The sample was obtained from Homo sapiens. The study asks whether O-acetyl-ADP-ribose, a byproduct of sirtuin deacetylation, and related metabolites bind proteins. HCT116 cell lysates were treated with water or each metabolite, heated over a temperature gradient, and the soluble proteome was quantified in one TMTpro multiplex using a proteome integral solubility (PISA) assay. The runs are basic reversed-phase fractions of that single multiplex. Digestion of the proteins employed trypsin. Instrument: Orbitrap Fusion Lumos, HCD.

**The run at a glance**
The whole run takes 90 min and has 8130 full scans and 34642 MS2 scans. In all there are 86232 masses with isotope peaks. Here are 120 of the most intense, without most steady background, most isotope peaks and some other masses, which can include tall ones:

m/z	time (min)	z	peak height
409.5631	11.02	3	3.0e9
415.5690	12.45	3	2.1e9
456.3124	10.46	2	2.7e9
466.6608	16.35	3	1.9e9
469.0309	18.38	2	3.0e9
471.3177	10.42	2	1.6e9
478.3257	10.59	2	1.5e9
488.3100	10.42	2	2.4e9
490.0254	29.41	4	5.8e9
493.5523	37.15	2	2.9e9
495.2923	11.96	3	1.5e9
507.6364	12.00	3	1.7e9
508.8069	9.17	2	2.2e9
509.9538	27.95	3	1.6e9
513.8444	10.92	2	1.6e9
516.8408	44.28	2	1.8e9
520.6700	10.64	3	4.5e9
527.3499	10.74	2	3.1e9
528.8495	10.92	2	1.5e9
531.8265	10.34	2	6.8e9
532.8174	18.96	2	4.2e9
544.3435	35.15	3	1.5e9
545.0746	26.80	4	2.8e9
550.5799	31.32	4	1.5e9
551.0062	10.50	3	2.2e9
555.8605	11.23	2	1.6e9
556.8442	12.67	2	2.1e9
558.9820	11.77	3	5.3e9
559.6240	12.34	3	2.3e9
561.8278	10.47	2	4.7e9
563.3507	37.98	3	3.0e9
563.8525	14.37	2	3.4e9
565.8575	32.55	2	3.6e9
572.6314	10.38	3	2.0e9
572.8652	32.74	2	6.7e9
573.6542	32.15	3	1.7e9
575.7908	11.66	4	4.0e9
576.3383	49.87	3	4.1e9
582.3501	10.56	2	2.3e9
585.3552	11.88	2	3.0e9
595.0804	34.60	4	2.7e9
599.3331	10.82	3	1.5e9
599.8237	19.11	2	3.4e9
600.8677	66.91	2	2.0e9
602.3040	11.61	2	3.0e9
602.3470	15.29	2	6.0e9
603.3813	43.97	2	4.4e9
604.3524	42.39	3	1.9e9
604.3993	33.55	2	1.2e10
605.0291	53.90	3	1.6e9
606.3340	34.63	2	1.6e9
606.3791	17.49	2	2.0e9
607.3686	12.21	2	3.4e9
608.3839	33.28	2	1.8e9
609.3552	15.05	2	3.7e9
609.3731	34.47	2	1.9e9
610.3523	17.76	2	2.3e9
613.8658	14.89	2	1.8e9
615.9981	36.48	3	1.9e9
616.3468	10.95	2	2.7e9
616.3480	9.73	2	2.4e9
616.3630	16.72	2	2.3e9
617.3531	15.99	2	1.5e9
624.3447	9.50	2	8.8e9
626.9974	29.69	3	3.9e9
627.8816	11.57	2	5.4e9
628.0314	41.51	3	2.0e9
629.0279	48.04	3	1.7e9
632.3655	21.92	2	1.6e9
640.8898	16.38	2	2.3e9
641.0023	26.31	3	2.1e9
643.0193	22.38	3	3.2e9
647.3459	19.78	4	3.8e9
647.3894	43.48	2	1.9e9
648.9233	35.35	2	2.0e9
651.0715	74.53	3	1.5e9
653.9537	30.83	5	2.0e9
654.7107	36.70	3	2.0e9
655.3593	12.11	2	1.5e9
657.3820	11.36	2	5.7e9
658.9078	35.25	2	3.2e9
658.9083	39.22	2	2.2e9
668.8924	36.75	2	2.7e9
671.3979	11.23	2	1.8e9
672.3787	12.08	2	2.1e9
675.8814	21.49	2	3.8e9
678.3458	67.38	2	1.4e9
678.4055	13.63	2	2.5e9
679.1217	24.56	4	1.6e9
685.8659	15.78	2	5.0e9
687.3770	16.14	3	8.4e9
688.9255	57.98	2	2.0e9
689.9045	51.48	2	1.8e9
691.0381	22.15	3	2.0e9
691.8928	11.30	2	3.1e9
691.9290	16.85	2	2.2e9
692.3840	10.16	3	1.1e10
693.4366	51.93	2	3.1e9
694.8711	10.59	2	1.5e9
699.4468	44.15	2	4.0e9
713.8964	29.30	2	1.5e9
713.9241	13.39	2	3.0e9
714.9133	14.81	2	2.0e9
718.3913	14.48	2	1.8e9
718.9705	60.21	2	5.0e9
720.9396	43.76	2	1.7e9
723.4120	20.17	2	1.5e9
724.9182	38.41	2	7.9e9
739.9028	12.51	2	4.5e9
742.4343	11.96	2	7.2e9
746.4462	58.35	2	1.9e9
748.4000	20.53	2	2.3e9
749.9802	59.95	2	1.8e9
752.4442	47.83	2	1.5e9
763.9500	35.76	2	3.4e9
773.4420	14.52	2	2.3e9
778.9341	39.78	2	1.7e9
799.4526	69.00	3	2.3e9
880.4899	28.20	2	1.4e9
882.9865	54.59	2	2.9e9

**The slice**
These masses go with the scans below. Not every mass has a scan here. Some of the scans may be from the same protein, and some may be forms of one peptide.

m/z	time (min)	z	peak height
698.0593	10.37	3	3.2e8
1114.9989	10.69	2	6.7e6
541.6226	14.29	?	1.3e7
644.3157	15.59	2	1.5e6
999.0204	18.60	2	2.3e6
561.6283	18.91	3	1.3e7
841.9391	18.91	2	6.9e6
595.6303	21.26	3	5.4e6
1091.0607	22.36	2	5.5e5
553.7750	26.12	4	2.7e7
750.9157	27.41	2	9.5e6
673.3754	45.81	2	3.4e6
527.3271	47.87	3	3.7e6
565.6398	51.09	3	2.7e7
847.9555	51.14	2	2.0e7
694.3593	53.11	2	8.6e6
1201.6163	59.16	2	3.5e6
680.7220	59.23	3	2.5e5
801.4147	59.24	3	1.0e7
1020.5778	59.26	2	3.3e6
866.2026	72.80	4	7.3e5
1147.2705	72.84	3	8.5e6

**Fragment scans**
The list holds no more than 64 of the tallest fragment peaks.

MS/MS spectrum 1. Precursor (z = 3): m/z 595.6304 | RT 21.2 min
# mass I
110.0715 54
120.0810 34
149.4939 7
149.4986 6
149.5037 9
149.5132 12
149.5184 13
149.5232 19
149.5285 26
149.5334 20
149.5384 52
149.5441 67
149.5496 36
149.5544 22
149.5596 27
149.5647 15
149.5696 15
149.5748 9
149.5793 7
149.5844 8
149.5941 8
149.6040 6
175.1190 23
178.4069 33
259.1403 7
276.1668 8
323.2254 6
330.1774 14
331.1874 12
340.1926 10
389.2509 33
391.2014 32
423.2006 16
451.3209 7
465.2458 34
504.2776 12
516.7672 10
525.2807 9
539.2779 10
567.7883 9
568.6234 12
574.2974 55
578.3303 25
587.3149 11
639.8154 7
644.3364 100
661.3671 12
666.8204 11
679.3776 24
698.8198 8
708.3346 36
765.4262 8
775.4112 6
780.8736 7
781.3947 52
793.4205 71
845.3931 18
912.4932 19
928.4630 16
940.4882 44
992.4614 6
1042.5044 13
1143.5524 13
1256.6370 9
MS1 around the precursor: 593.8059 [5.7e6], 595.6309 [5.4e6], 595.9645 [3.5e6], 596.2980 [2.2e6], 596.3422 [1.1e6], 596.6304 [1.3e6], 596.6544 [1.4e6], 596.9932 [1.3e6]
What each peak is:
644.3364,y6-CH4SO
793.4205,b4
574.2974,precursor-CH4SO(3+)
110.0715,immonium H
781.3947,y7-CH4SO
940.4882,b5
708.3346,y6
465.2458,b1
120.0810,immonium F
389.2509,y3
391.2014,y7-CH4SO(2+)
578.3303,b2
679.3776,b3
175.1190,y1
912.4932,a5
845.3931,y7
423.2006,y7(2+)
928.4630,y8-CH4SO
1143.5524,y10-CH4SO
1042.5044,y9-CH4SO
661.3671,b3-H2O
504.2776,y4
587.3149,y5-CH4SO
539.2779,b6(2+)
1256.6370,y11-CH4SO
567.7883,b7(2+)
276.1668,y2
765.4262,a4
698.8198,b9(2+)
259.1403,y2-NH3
992.4614,y8
775.4112,b4-H2O
Best candidate: (+304.21)-C(+57.02)LTNFHGM(+15.99)DLTR [99%]

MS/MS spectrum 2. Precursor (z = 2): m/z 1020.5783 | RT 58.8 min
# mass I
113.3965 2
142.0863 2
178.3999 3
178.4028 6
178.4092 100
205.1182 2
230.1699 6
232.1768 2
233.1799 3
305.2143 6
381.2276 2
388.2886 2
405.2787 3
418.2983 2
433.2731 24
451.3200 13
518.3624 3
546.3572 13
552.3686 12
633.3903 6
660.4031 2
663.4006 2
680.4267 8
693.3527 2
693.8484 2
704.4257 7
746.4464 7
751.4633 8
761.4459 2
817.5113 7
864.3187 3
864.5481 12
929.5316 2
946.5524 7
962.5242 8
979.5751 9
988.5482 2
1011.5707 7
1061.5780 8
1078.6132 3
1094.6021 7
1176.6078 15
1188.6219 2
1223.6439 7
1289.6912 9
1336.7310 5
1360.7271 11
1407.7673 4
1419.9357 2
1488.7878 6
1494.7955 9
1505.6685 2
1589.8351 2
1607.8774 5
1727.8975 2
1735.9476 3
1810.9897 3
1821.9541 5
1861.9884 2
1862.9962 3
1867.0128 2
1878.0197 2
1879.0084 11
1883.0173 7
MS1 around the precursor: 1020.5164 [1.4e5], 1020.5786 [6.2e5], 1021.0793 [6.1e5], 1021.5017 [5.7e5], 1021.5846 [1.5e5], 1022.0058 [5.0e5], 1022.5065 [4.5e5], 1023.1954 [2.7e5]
What each peak is:
433.2731,b1
1176.6078,b8
451.3200,y1
546.3572,b2
864.5481,y5
552.3686,y2
1360.7271,b10
1289.6912,b9
1494.7955,y11
979.5751,y6
751.4633,y4
680.4267,y3
1061.5780,b7
1094.6021,y7
704.4257,b4
1223.6439,y8
946.5524,b6
1011.5707,precursor-H2O(2+)
817.5113,b5
633.3903,b3
305.2143,intact tag
1488.7878,b11
1336.7310,y9
1607.8774,y12
1407.7673,y10
405.2787,a1
518.3624,a2
663.4006,y3-NH3
929.5316,b6-NH3
1589.8351,b12
Best candidate: (+304.21)-QISALEDDLAQTK(+304.21) [99%]

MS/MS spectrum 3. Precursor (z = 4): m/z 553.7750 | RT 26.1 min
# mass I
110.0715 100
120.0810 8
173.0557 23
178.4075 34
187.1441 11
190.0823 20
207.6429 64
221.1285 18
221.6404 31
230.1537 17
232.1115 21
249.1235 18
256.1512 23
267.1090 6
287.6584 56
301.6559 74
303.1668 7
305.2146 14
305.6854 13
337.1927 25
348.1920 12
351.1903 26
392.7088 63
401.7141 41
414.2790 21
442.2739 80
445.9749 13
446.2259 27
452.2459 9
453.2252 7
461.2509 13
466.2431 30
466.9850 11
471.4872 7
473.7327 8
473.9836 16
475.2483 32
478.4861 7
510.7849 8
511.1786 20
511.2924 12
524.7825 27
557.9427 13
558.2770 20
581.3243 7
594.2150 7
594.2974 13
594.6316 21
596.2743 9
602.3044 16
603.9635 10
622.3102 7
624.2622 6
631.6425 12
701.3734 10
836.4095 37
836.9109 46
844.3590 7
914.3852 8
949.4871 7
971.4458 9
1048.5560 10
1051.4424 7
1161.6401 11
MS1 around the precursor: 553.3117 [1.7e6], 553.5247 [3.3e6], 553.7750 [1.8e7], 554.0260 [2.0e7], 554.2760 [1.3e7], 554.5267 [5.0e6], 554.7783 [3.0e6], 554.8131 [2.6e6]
What each peak is:
110.0715,immonium H
442.2739,b1
301.6559,b2(2+)
392.7088,b4-H2O(2+)
836.9109,b11(2+) iso1
401.7141,b4(2+)
836.4095,b11(2+)
475.2483,b5(2+)
221.6404,b1(2+)
466.2431,b5-H2O(2+)
524.7825,b6(2+)
351.1903,b3(2+)
173.0557,y2-NH3
414.2790,a1
558.2770,b11(3+) iso1
511.1786,internal-HEED
190.0823,y2
249.1235,internal-TF
221.1285,internal-TF-CO
602.3044,b2
305.2146,intact tag
557.9427,b11(3+)
348.1920,internal-VTF
1161.6401,b7
701.3734,b3
1048.5560,b6
120.0810,immonium F
914.3852,y8
1051.4424,y9
581.3243,b7(2+)
949.4871,b5
303.1668,y3
267.1090,internal-HE
Best candidate: (+304.21)-HC(+57.02)VTFVLHEEDHTLGN [99%]

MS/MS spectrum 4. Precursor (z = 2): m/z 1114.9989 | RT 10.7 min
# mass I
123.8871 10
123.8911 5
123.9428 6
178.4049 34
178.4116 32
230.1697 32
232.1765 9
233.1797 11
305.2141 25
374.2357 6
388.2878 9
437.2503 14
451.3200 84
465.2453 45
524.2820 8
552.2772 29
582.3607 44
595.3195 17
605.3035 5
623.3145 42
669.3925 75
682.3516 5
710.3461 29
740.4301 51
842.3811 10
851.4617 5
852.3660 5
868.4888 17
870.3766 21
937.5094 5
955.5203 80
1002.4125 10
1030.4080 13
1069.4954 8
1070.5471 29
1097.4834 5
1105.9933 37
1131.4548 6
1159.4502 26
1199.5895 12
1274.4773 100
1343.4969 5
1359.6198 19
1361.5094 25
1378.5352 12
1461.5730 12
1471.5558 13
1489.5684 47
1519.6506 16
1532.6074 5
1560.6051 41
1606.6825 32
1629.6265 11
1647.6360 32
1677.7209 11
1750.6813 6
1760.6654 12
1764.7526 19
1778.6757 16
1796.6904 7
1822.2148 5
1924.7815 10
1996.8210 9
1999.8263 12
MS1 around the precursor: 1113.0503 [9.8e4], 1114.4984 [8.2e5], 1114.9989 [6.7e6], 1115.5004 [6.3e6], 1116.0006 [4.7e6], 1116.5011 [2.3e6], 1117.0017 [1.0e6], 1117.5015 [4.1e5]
What each peak is:
1274.4773,b8
451.3200,y1
955.5203,y6
669.3925,y3
740.4301,y4
1489.5684,b10
465.2453,b1
582.3607,y2
623.3145,b3
1560.6051,b11
1105.9933,precursor-H2O(2+)
1606.6825,y11
1647.6360,b12
1070.5471,y7
552.2772,b2
710.3461,b4
1159.4502,b7
1361.5094,b9
305.2141,intact tag
870.3766,b5
1359.6198,y9
1764.7526,y13
868.4888,y5
595.3195,a3
1519.6506,y10
1778.6757,b13
437.2503,a1
1030.4080,b6
1471.5558,b10-H2O
1199.5895,y8
1760.6654,b13-H2O
1461.5730,a10
1677.7209,y12
1629.6265,b12-H2O
1002.4125,a6
842.3811,a5
524.2820,a2
1131.4548,a7
1750.6813,a13
937.5094,y6-H2O
852.3660,b5-H2O
605.3035,b3-H2O
1343.4969,b9-H2O
851.4617,y5-NH3
1532.6074,a11
682.3516,a4
Best candidate: (+304.21)-C(+57.02)SASC(+57.02)C(+57.02)EDSQASMK(+304.21) [99%]

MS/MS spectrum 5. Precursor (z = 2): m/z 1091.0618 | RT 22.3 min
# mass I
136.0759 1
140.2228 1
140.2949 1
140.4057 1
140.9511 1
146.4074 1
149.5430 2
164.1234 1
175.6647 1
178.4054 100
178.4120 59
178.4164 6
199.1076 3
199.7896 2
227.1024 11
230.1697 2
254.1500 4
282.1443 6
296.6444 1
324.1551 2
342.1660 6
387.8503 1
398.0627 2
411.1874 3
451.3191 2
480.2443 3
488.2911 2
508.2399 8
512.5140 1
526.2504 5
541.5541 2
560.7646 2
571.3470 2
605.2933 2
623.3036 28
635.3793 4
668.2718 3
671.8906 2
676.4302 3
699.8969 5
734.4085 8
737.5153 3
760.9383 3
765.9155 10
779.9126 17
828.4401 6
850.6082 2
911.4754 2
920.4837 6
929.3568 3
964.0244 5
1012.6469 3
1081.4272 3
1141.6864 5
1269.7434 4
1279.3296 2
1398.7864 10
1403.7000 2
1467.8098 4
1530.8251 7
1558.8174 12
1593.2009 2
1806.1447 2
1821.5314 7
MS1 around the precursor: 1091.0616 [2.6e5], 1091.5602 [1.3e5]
What each peak is:
623.3036,y6
779.9126,b7(2+)
1558.8174,b7
227.1024,y2-H2O
1398.7864,b6
508.2399,y5-H2O
1530.8251,a7
920.4837,b10(2+)
828.4401,b8(2+)
342.1660,y3
282.1443,internal-PPS
526.2504,y5
699.8969,b6(2+)
1141.6864,b4
1269.7434,b5
737.5153,b1
1012.6469,b3
411.1874,y4-H2O
605.2933,y6-H2O
324.1551,y3-H2O
911.4754,b10-H2O(2+)
Best candidate: (+304.21)-K(+304.21)FQEQEC(+57.02)PPSPEP [99%]

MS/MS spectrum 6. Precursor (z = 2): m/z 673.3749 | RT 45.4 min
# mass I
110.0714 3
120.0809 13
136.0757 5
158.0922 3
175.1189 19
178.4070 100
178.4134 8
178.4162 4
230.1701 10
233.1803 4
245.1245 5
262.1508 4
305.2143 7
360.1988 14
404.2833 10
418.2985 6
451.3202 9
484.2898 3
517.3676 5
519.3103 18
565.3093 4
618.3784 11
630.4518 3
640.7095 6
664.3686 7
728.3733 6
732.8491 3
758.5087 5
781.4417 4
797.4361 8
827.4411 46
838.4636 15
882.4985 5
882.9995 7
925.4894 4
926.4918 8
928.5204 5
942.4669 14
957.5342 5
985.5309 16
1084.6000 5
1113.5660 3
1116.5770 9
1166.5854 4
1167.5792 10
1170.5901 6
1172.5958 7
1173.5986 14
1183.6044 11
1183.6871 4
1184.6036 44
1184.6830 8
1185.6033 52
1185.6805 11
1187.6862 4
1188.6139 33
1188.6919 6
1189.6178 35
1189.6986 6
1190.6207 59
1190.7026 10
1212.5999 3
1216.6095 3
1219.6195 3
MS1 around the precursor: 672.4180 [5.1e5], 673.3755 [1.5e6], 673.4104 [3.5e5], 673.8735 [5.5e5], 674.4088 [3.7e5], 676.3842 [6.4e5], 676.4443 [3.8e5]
What each peak is:
827.4411,y7
175.1189,y1
519.3103,b2
985.5309,b6
838.4636,b5
942.4669,y8
120.0809,immonium F
618.3784,b3
404.2833,b1
305.2143,intact tag
664.3686,precursor-H2O(2+)
728.3733,y6
1084.6000,b7
245.1245,y2-NH3
136.0757,immonium Y
957.5342,a6
781.4417,b4
262.1508,y2
565.3093,y5
158.0922,y1-NH3
Best candidate: (+304.21)-VDVYGFVSR [99%]

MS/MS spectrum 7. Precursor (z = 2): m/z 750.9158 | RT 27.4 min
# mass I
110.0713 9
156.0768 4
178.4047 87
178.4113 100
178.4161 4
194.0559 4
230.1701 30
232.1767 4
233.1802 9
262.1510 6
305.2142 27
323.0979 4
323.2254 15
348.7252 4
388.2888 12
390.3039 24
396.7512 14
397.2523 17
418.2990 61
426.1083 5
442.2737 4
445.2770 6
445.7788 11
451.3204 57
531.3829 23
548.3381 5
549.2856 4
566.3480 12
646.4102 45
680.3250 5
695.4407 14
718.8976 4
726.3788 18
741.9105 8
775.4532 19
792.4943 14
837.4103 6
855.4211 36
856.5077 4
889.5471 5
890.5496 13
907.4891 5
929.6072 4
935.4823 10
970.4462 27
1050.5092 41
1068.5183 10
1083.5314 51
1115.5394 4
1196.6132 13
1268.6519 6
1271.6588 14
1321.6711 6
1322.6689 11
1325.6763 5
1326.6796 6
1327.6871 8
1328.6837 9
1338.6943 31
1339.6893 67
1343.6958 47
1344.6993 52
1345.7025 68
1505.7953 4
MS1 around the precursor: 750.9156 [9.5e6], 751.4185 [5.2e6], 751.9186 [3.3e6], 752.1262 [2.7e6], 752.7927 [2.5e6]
What each peak is:
418.2990,b1
451.3204,y1
1083.5314,y6
646.4102,b3
1050.5092,b6
855.4211,y4
305.2142,intact tag
970.4462,y5
390.3039,a1
531.3829,b2
775.4532,b4
726.3788,y3
566.3480,y2
935.4823,b5
741.9105,precursor-H2O(2+)
837.4103,y4-H2O
548.3381,y2-H2O
907.4891,a5
Best candidate: (+304.21)-ILDEC(+57.02)DK(+304.21) [99%]

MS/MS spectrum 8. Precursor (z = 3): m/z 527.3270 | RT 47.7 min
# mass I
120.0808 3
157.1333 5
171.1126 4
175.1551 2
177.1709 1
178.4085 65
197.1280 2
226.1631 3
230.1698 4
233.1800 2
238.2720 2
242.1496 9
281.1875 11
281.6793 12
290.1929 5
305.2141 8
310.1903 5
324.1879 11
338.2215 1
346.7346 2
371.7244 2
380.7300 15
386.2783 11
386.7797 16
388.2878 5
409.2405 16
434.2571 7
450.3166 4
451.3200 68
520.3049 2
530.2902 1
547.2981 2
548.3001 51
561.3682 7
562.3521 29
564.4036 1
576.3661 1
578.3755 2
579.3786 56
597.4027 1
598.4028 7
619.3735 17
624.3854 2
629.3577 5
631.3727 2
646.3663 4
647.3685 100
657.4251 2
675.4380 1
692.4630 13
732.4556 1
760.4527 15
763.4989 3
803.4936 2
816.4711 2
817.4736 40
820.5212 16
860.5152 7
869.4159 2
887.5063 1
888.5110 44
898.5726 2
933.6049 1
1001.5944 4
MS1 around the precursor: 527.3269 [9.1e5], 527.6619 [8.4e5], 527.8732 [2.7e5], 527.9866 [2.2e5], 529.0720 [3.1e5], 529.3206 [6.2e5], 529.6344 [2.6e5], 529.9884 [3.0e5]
What each peak is:
647.3685,b3
451.3200,y1
579.3786,y2
548.3001,b2
888.5110,b6
817.4736,b5
562.3521,y2-NH3
619.3735,a3
820.5212,y5
760.4527,b4
692.4630,y3
281.6793,y2-NH3(2+)
242.1496,internal-LQ
305.2141,intact tag
860.5152,a6
434.2571,b1
561.3682,y2-H2O
629.3577,b3-H2O
290.1929,y2(2+)
171.1126,internal-LG
1001.5944,b7
226.1631,y1(2+)
763.4989,y4
520.3049,a2
803.4936,y5-NH3
346.7346,y3(2+)
933.6049,y6
338.2215,y3-NH3(2+)
675.4380,y3-NH3
530.2902,b2-H2O
732.4556,a4
Best candidate: (+304.21)-ENVLGALQK(+304.21) [99%]

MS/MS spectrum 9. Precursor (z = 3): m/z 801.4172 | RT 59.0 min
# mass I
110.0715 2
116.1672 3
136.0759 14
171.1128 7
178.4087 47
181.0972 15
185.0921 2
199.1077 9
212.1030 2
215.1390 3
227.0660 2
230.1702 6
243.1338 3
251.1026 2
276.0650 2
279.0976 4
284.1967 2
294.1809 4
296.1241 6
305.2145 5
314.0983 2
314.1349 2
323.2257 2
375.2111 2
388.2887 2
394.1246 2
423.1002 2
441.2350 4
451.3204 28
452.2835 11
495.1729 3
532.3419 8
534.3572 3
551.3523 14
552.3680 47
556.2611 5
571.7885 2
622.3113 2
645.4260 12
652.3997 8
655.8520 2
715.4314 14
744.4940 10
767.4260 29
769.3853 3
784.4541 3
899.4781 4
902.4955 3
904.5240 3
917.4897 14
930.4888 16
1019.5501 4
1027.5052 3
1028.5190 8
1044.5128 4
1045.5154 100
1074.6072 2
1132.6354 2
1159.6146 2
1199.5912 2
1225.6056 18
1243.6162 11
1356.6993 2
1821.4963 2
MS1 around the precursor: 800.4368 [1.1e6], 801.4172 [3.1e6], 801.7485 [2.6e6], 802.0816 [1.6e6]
What each peak is:
1045.5154,b6
552.3680,y2
767.4260,b4
451.3204,y1
1225.6056,b8-H2O
930.4888,b5
181.0972,internal-PT-H2O
136.0759,immonium Y
715.4314,y3
551.3523,b2
917.4897,y5
1243.6162,b8
452.2835,b1
199.1077,internal-PT
652.3997,b3
1028.5190,y6-H2O
171.1128,internal-PT-CO
296.1241,internal-DPT-H2O
556.2611,internal-PTIED
305.2145,intact tag
279.0976,internal-DY
441.2350,internal-PTIE
899.4781,y5-H2O
495.1729,internal-TDYD
1027.5052,b6-H2O
243.1338,internal-IE
902.4955,a5
784.4541,y4-H2O
534.3572,y2-H2O
215.1390,internal-TI
1356.6993,b9
1159.6146,y7
251.1026,internal-SY
394.1246,internal-DYD
314.1349,internal-DPT
Best candidate: (+304.21)-FVTDYDPTIEDSYTK(+304.21) [99%]

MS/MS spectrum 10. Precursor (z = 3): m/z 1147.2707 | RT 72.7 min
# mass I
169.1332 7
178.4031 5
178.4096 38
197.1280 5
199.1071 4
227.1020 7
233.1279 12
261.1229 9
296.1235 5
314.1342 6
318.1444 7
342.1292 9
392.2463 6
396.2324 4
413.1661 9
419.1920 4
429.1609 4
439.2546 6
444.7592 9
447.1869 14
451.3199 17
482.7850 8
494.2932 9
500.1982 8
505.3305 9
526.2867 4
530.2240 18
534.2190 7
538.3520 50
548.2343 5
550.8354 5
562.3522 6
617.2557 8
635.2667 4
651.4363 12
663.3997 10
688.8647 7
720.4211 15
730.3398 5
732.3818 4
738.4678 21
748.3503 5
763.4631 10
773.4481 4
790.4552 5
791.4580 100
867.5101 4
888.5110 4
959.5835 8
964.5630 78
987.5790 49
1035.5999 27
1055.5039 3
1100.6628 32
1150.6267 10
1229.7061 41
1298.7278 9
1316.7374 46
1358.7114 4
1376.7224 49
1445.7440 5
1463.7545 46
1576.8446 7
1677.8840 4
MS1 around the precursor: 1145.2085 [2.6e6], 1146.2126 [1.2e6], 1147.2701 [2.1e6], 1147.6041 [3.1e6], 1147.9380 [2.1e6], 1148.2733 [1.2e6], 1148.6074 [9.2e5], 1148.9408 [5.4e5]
What each peak is:
791.4580,b6
964.5630,y6
538.3520,y2
1376.7224,y10
987.5790,b8
1463.7545,y11
1316.7374,b11
1229.7061,b10
1100.6628,b9
1035.5999,y7
738.4678,y4
451.3199,y1
720.4211,b5
447.1869,internal-PYGE
651.4363,y3
233.1279,internal-PY-CO
763.4631,a6
663.3997,b4
1150.6267,y8
1298.7278,b11-H2O
413.1661,internal-PEDA
342.1292,internal-PED
505.3305,b2
261.1229,internal-PY
959.5835,a8
482.7850,y6(2+)
227.1020,internal-PE
1576.8446,b13
318.1444,internal-PYG
688.8647,y10(2+)
169.1332,internal-PV-CO
439.2546,internal-PVIE
562.3522,b3
392.2463,b1
314.1342,internal-ESP
1445.7440,y11-H2O
548.2343,internal-PYGET
197.1280,internal-PV
296.1235,internal-ESP-H2O
867.5101,y5
429.1609,internal-SPED
1677.8840,y13
732.3818,y11(2+)
526.2867,internal-PVIES
888.5110,b7
773.4481,b6-H2O
199.1071,internal-PE-CO
1358.7114,y10-H2O
Best candidate: (+304.21)-SLGTGAPVIESPYGETISPEDAPESISK(+304.21) [99%]

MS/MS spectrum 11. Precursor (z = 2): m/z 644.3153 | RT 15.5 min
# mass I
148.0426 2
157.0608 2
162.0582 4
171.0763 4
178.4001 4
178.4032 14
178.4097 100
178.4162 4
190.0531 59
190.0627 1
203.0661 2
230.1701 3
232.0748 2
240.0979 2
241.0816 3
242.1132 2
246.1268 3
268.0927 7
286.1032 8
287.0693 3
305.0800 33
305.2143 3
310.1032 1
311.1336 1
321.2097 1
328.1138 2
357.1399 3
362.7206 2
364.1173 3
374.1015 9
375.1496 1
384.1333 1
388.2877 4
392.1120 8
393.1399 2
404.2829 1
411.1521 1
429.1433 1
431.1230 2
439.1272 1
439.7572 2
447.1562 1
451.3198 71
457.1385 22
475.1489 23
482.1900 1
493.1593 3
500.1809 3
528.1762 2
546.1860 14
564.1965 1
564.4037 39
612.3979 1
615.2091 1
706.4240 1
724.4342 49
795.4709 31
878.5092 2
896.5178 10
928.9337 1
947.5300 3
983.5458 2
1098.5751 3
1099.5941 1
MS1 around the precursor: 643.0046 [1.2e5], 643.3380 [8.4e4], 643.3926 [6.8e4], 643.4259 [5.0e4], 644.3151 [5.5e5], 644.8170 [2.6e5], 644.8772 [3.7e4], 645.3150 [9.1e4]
What each peak is:
451.3198,y1
190.0531,b1
724.4342,y3
564.4037,y2
305.0800,b2
795.4709,y4
475.1489,b4-H2O
546.1860,b5-H2O
896.5178,y5
374.1015,b3-H2O
392.1120,b3
162.0582,a1
241.0816,b2-CH4SO
364.1173,a3
305.2143,intact tag
1098.5751,y7
287.0693,b2-H2O
493.1593,b4
983.5458,y6
232.0748,internal-AC(+57.02)
203.0661,internal-DS
328.1138,b3-CH4SO
439.7572,y5-H2O(2+)
878.5092,y5-H2O
706.4240,y3-H2O
375.1496,internal-DSTA
564.1965,b5
Best candidate: (+42.01)-M(+15.99)DSTAC(+57.02)LK(+304.21) [99%]

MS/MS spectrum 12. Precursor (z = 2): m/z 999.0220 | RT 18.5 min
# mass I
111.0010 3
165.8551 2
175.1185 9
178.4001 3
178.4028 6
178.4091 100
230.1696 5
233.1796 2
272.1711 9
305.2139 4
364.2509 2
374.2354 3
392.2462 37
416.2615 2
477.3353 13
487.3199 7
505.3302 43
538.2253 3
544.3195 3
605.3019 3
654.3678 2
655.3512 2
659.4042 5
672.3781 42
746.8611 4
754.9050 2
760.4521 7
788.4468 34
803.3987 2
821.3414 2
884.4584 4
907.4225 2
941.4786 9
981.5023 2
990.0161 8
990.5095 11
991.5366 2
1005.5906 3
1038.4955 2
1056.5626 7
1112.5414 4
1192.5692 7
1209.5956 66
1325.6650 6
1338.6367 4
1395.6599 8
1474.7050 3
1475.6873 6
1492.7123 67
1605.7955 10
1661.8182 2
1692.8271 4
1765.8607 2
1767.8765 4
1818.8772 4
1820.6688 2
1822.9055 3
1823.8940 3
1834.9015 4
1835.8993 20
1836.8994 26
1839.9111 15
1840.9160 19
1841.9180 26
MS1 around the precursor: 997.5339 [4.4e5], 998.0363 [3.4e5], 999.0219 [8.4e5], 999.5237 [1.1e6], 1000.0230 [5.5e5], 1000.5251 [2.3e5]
What each peak is:
1492.7123,y14
1209.5956,y11
505.3302,b2
672.3781,y5
392.2462,b1
788.4468,b5
477.3353,a2
990.5095,precursor-NH3(2+)
1605.7955,y15
941.4786,y8
175.1185,y1
1395.6599,y13
990.0161,precursor-H2O(2+)
487.3199,b2-H2O
1192.5692,y11-NH3
1056.5626,b8
760.4521,a5
1325.6650,b11
1475.6873,y14-NH3
659.4042,b4
746.8611,y14(2+)
884.4584,y7
1338.6367,y12
305.2139,intact tag
1112.5414,y10
605.3019,y11(2+)
538.2253,internal-PGNGPD
1474.7050,y14-H2O
544.3195,y4
1038.4955,y9-NH3
655.3512,y5-NH3
364.2509,a1
803.3987,y15(2+)
416.2615,y3
Best candidate: (+304.21)-SLPGEPGNGPDQQLQR [99%]

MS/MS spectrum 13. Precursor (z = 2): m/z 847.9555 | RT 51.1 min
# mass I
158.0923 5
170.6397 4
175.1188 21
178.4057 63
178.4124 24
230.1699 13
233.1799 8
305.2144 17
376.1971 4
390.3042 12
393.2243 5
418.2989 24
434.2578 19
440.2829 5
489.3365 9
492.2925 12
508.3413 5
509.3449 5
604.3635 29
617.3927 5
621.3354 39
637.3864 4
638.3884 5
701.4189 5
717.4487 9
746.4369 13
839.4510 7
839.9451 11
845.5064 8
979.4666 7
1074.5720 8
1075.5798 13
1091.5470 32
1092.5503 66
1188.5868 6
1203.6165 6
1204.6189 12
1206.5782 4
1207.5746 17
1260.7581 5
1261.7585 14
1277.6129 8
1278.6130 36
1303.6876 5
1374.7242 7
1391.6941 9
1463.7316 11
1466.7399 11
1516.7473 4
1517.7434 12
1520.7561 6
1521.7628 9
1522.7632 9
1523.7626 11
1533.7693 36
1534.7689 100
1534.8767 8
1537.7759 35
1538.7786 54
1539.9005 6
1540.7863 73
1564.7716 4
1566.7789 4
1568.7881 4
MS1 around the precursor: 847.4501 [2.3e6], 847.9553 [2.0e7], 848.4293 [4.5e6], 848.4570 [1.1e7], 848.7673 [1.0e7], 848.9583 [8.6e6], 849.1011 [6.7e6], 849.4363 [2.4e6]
What each peak is:
621.3354,y5
1091.5470,y9
604.3635,b3
418.2989,b1
175.1188,y1
305.2144,intact tag
492.2925,y4
390.3042,a1
489.3365,b2
717.4487,b4
845.5064,b5
1277.6129,y11
1074.5720,b7
1203.6165,b8
158.0923,y1-NH3
393.2243,y3
376.1971,y3-NH3
1206.5782,y10
Best candidate: (+304.21)-LADLQNDEVAFR [99%]

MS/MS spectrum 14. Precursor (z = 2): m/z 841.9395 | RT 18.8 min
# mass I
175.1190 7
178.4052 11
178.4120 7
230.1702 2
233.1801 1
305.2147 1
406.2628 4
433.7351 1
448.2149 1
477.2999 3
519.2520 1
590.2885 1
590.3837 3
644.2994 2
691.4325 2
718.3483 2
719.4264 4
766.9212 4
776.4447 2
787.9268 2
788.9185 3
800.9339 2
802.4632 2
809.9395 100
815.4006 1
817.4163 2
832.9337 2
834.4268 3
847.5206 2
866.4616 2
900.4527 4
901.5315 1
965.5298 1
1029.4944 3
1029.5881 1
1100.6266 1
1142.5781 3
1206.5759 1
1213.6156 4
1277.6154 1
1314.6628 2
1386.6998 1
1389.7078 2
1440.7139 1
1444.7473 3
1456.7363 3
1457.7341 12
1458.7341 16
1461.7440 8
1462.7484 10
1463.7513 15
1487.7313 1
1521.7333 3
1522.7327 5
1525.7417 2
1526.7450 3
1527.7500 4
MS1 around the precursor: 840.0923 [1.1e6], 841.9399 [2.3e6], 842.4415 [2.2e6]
What each peak is:
809.9395,precursor-CH4SO(2+)
175.1190,y1
1213.6156,y12-CH4SO
406.2628,b1
719.4264,b4
900.4527,y9-CH4SO
477.2999,b2
1029.4944,y10-CH4SO
590.3837,b3
1142.5781,y11-CH4SO
817.4163,y8
832.9337,precursor-H2O(2+)
802.4632,b5-CH4SO
866.4616,b5
718.3483,y7
691.4325,a4
1029.5881,b7-CH4SO
965.5298,b6
1100.6266,b8-CH4SO
901.5315,b6-CH4SO
519.2520,y5
448.2149,y4
305.2147,intact tag
590.2885,y6
1277.6154,y12
1206.5759,y11
Best candidate: (+304.21)-TALEM(+15.99)VQAAGTDR [90%]

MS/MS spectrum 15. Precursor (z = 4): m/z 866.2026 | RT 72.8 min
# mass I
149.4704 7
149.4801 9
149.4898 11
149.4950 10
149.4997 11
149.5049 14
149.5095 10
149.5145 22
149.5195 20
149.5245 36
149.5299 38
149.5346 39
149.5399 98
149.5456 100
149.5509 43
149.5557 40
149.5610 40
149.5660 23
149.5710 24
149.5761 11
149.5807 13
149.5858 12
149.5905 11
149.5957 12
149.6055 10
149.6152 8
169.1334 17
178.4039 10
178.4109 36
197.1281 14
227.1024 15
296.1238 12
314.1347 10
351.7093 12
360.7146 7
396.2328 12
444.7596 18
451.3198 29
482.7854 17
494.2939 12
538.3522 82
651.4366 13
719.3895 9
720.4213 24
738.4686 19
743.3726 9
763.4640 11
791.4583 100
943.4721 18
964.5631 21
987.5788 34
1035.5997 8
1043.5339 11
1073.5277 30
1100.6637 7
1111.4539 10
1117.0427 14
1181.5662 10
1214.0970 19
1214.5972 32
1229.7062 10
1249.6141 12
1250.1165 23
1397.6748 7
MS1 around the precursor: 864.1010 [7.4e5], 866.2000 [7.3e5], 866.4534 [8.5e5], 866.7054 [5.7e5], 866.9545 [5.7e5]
Against scan 10, this peptide measures about 21.99 Da heavier. The peaks in common include that scan's b10, y1, y2, y3, y4, y6, y6(2+) and y7. Shifted by that mass, divided by the ion's charge: that scan's y11(2+) to 743.3726.
What each peak is:
791.4583,b6
538.3522,y2
987.5788,b8
1073.5277,y17(2+)
451.3198,y1
720.4213,b5
964.5631,y6
738.4686,y4
943.4721,y15(2+)
482.7854,y6(2+)
1117.0427,y18(2+)
651.4366,y3
296.1238,internal-ESP-H2O
763.4640,a6
314.1347,internal-ESP
1181.5662,y19(2+)
1229.7062,b10
743.3726,y11(2+)
1035.5997,y7
1100.6637,b9
Best candidate: (+304.21)-SLGTGAPVIESPYGETISPEDAPESISK(+304.21) with a sodium ion in place of a proton (+21.982 Da) (unlocalised) [90%]

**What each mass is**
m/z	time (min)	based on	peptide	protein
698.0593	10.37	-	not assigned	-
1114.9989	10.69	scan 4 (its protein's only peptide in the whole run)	(+304.21)-C(+57.02)SASC(+57.02)C(+57.02)EDSQASMK(+304.21)	FAM136A (rests on one peptide)
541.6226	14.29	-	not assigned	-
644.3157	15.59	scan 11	(+42.01)-M(+15.99)DSTAC(+57.02)LK(+304.21)	CIP2A
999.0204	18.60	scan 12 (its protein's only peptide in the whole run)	(+304.21)-SLPGEPGNGPDQQLQR	ATXN7L3B (rests on one peptide)
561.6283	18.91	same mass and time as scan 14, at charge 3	(+304.21)-TALEM(+15.99)VQAAGTDR	POLR1D
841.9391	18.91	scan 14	(+304.21)-TALEM(+15.99)VQAAGTDR	POLR1D
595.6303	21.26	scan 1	(+304.21)-C(+57.02)LTNFHGM(+15.99)DLTR	RPS3A
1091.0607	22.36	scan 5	(+304.21)-K(+304.21)FQEQEC(+57.02)PPSPEP	RRAS2
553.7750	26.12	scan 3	(+304.21)-HC(+57.02)VTFVLHEEDHTLGN	POLR1D
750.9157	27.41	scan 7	(+304.21)-ILDEC(+57.02)DK(+304.21)	DDX39B
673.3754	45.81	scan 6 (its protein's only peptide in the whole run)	(+304.21)-VDVYGFVSR	PTPRA (rests on one peptide)
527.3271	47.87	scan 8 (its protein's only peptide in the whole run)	(+304.21)-ENVLGALQK(+304.21)	ARMC9 (rests on one peptide)
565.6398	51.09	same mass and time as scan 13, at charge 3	(+304.21)-LADLQNDEVAFR	RPS3A
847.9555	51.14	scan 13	(+304.21)-LADLQNDEVAFR	RPS3A
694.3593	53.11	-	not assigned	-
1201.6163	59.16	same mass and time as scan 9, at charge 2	(+304.21)-FVTDYDPTIEDSYTK(+304.21)	RRAS2
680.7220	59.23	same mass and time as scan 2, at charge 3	(+304.21)-QISALEDDLAQTK(+304.21)	NDE1
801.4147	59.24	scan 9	(+304.21)-FVTDYDPTIEDSYTK(+304.21)	RRAS2
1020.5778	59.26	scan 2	(+304.21)-QISALEDDLAQTK(+304.21)	NDE1
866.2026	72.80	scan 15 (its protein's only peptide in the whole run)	(+304.21)-SLGTGAPVIESPYGETISPEDAPESISK(+304.21) and a sodium ion in place of a proton (+21.982 Da), position not fixed by the fragments	CSTF2 (rests on one peptide)
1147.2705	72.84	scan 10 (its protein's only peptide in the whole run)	(+304.21)-SLGTGAPVIESPYGETISPEDAPESISK(+304.21)	CSTF2 (rests on one peptide)

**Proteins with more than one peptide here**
- Scans 1 and 13: 2 peptides of Small ribosomal subunit protein eS1 (RPS3A, P61247). These scans cover residues 71-82 and 96-107 of its 264 residues.
- Scans 3 and 14: 2 peptides of DNA-directed RNA polymerases I and III subunit RPAC2 (POLR1D, P0DPB6). These scans cover residues 25-53 of its 133 residues.
- Scans 5 and 9: 2 peptides of Ras-related protein R-Ras2 (RRAS2, P62070). These scans cover residues 39-53 and 177-189 of its 204 residues.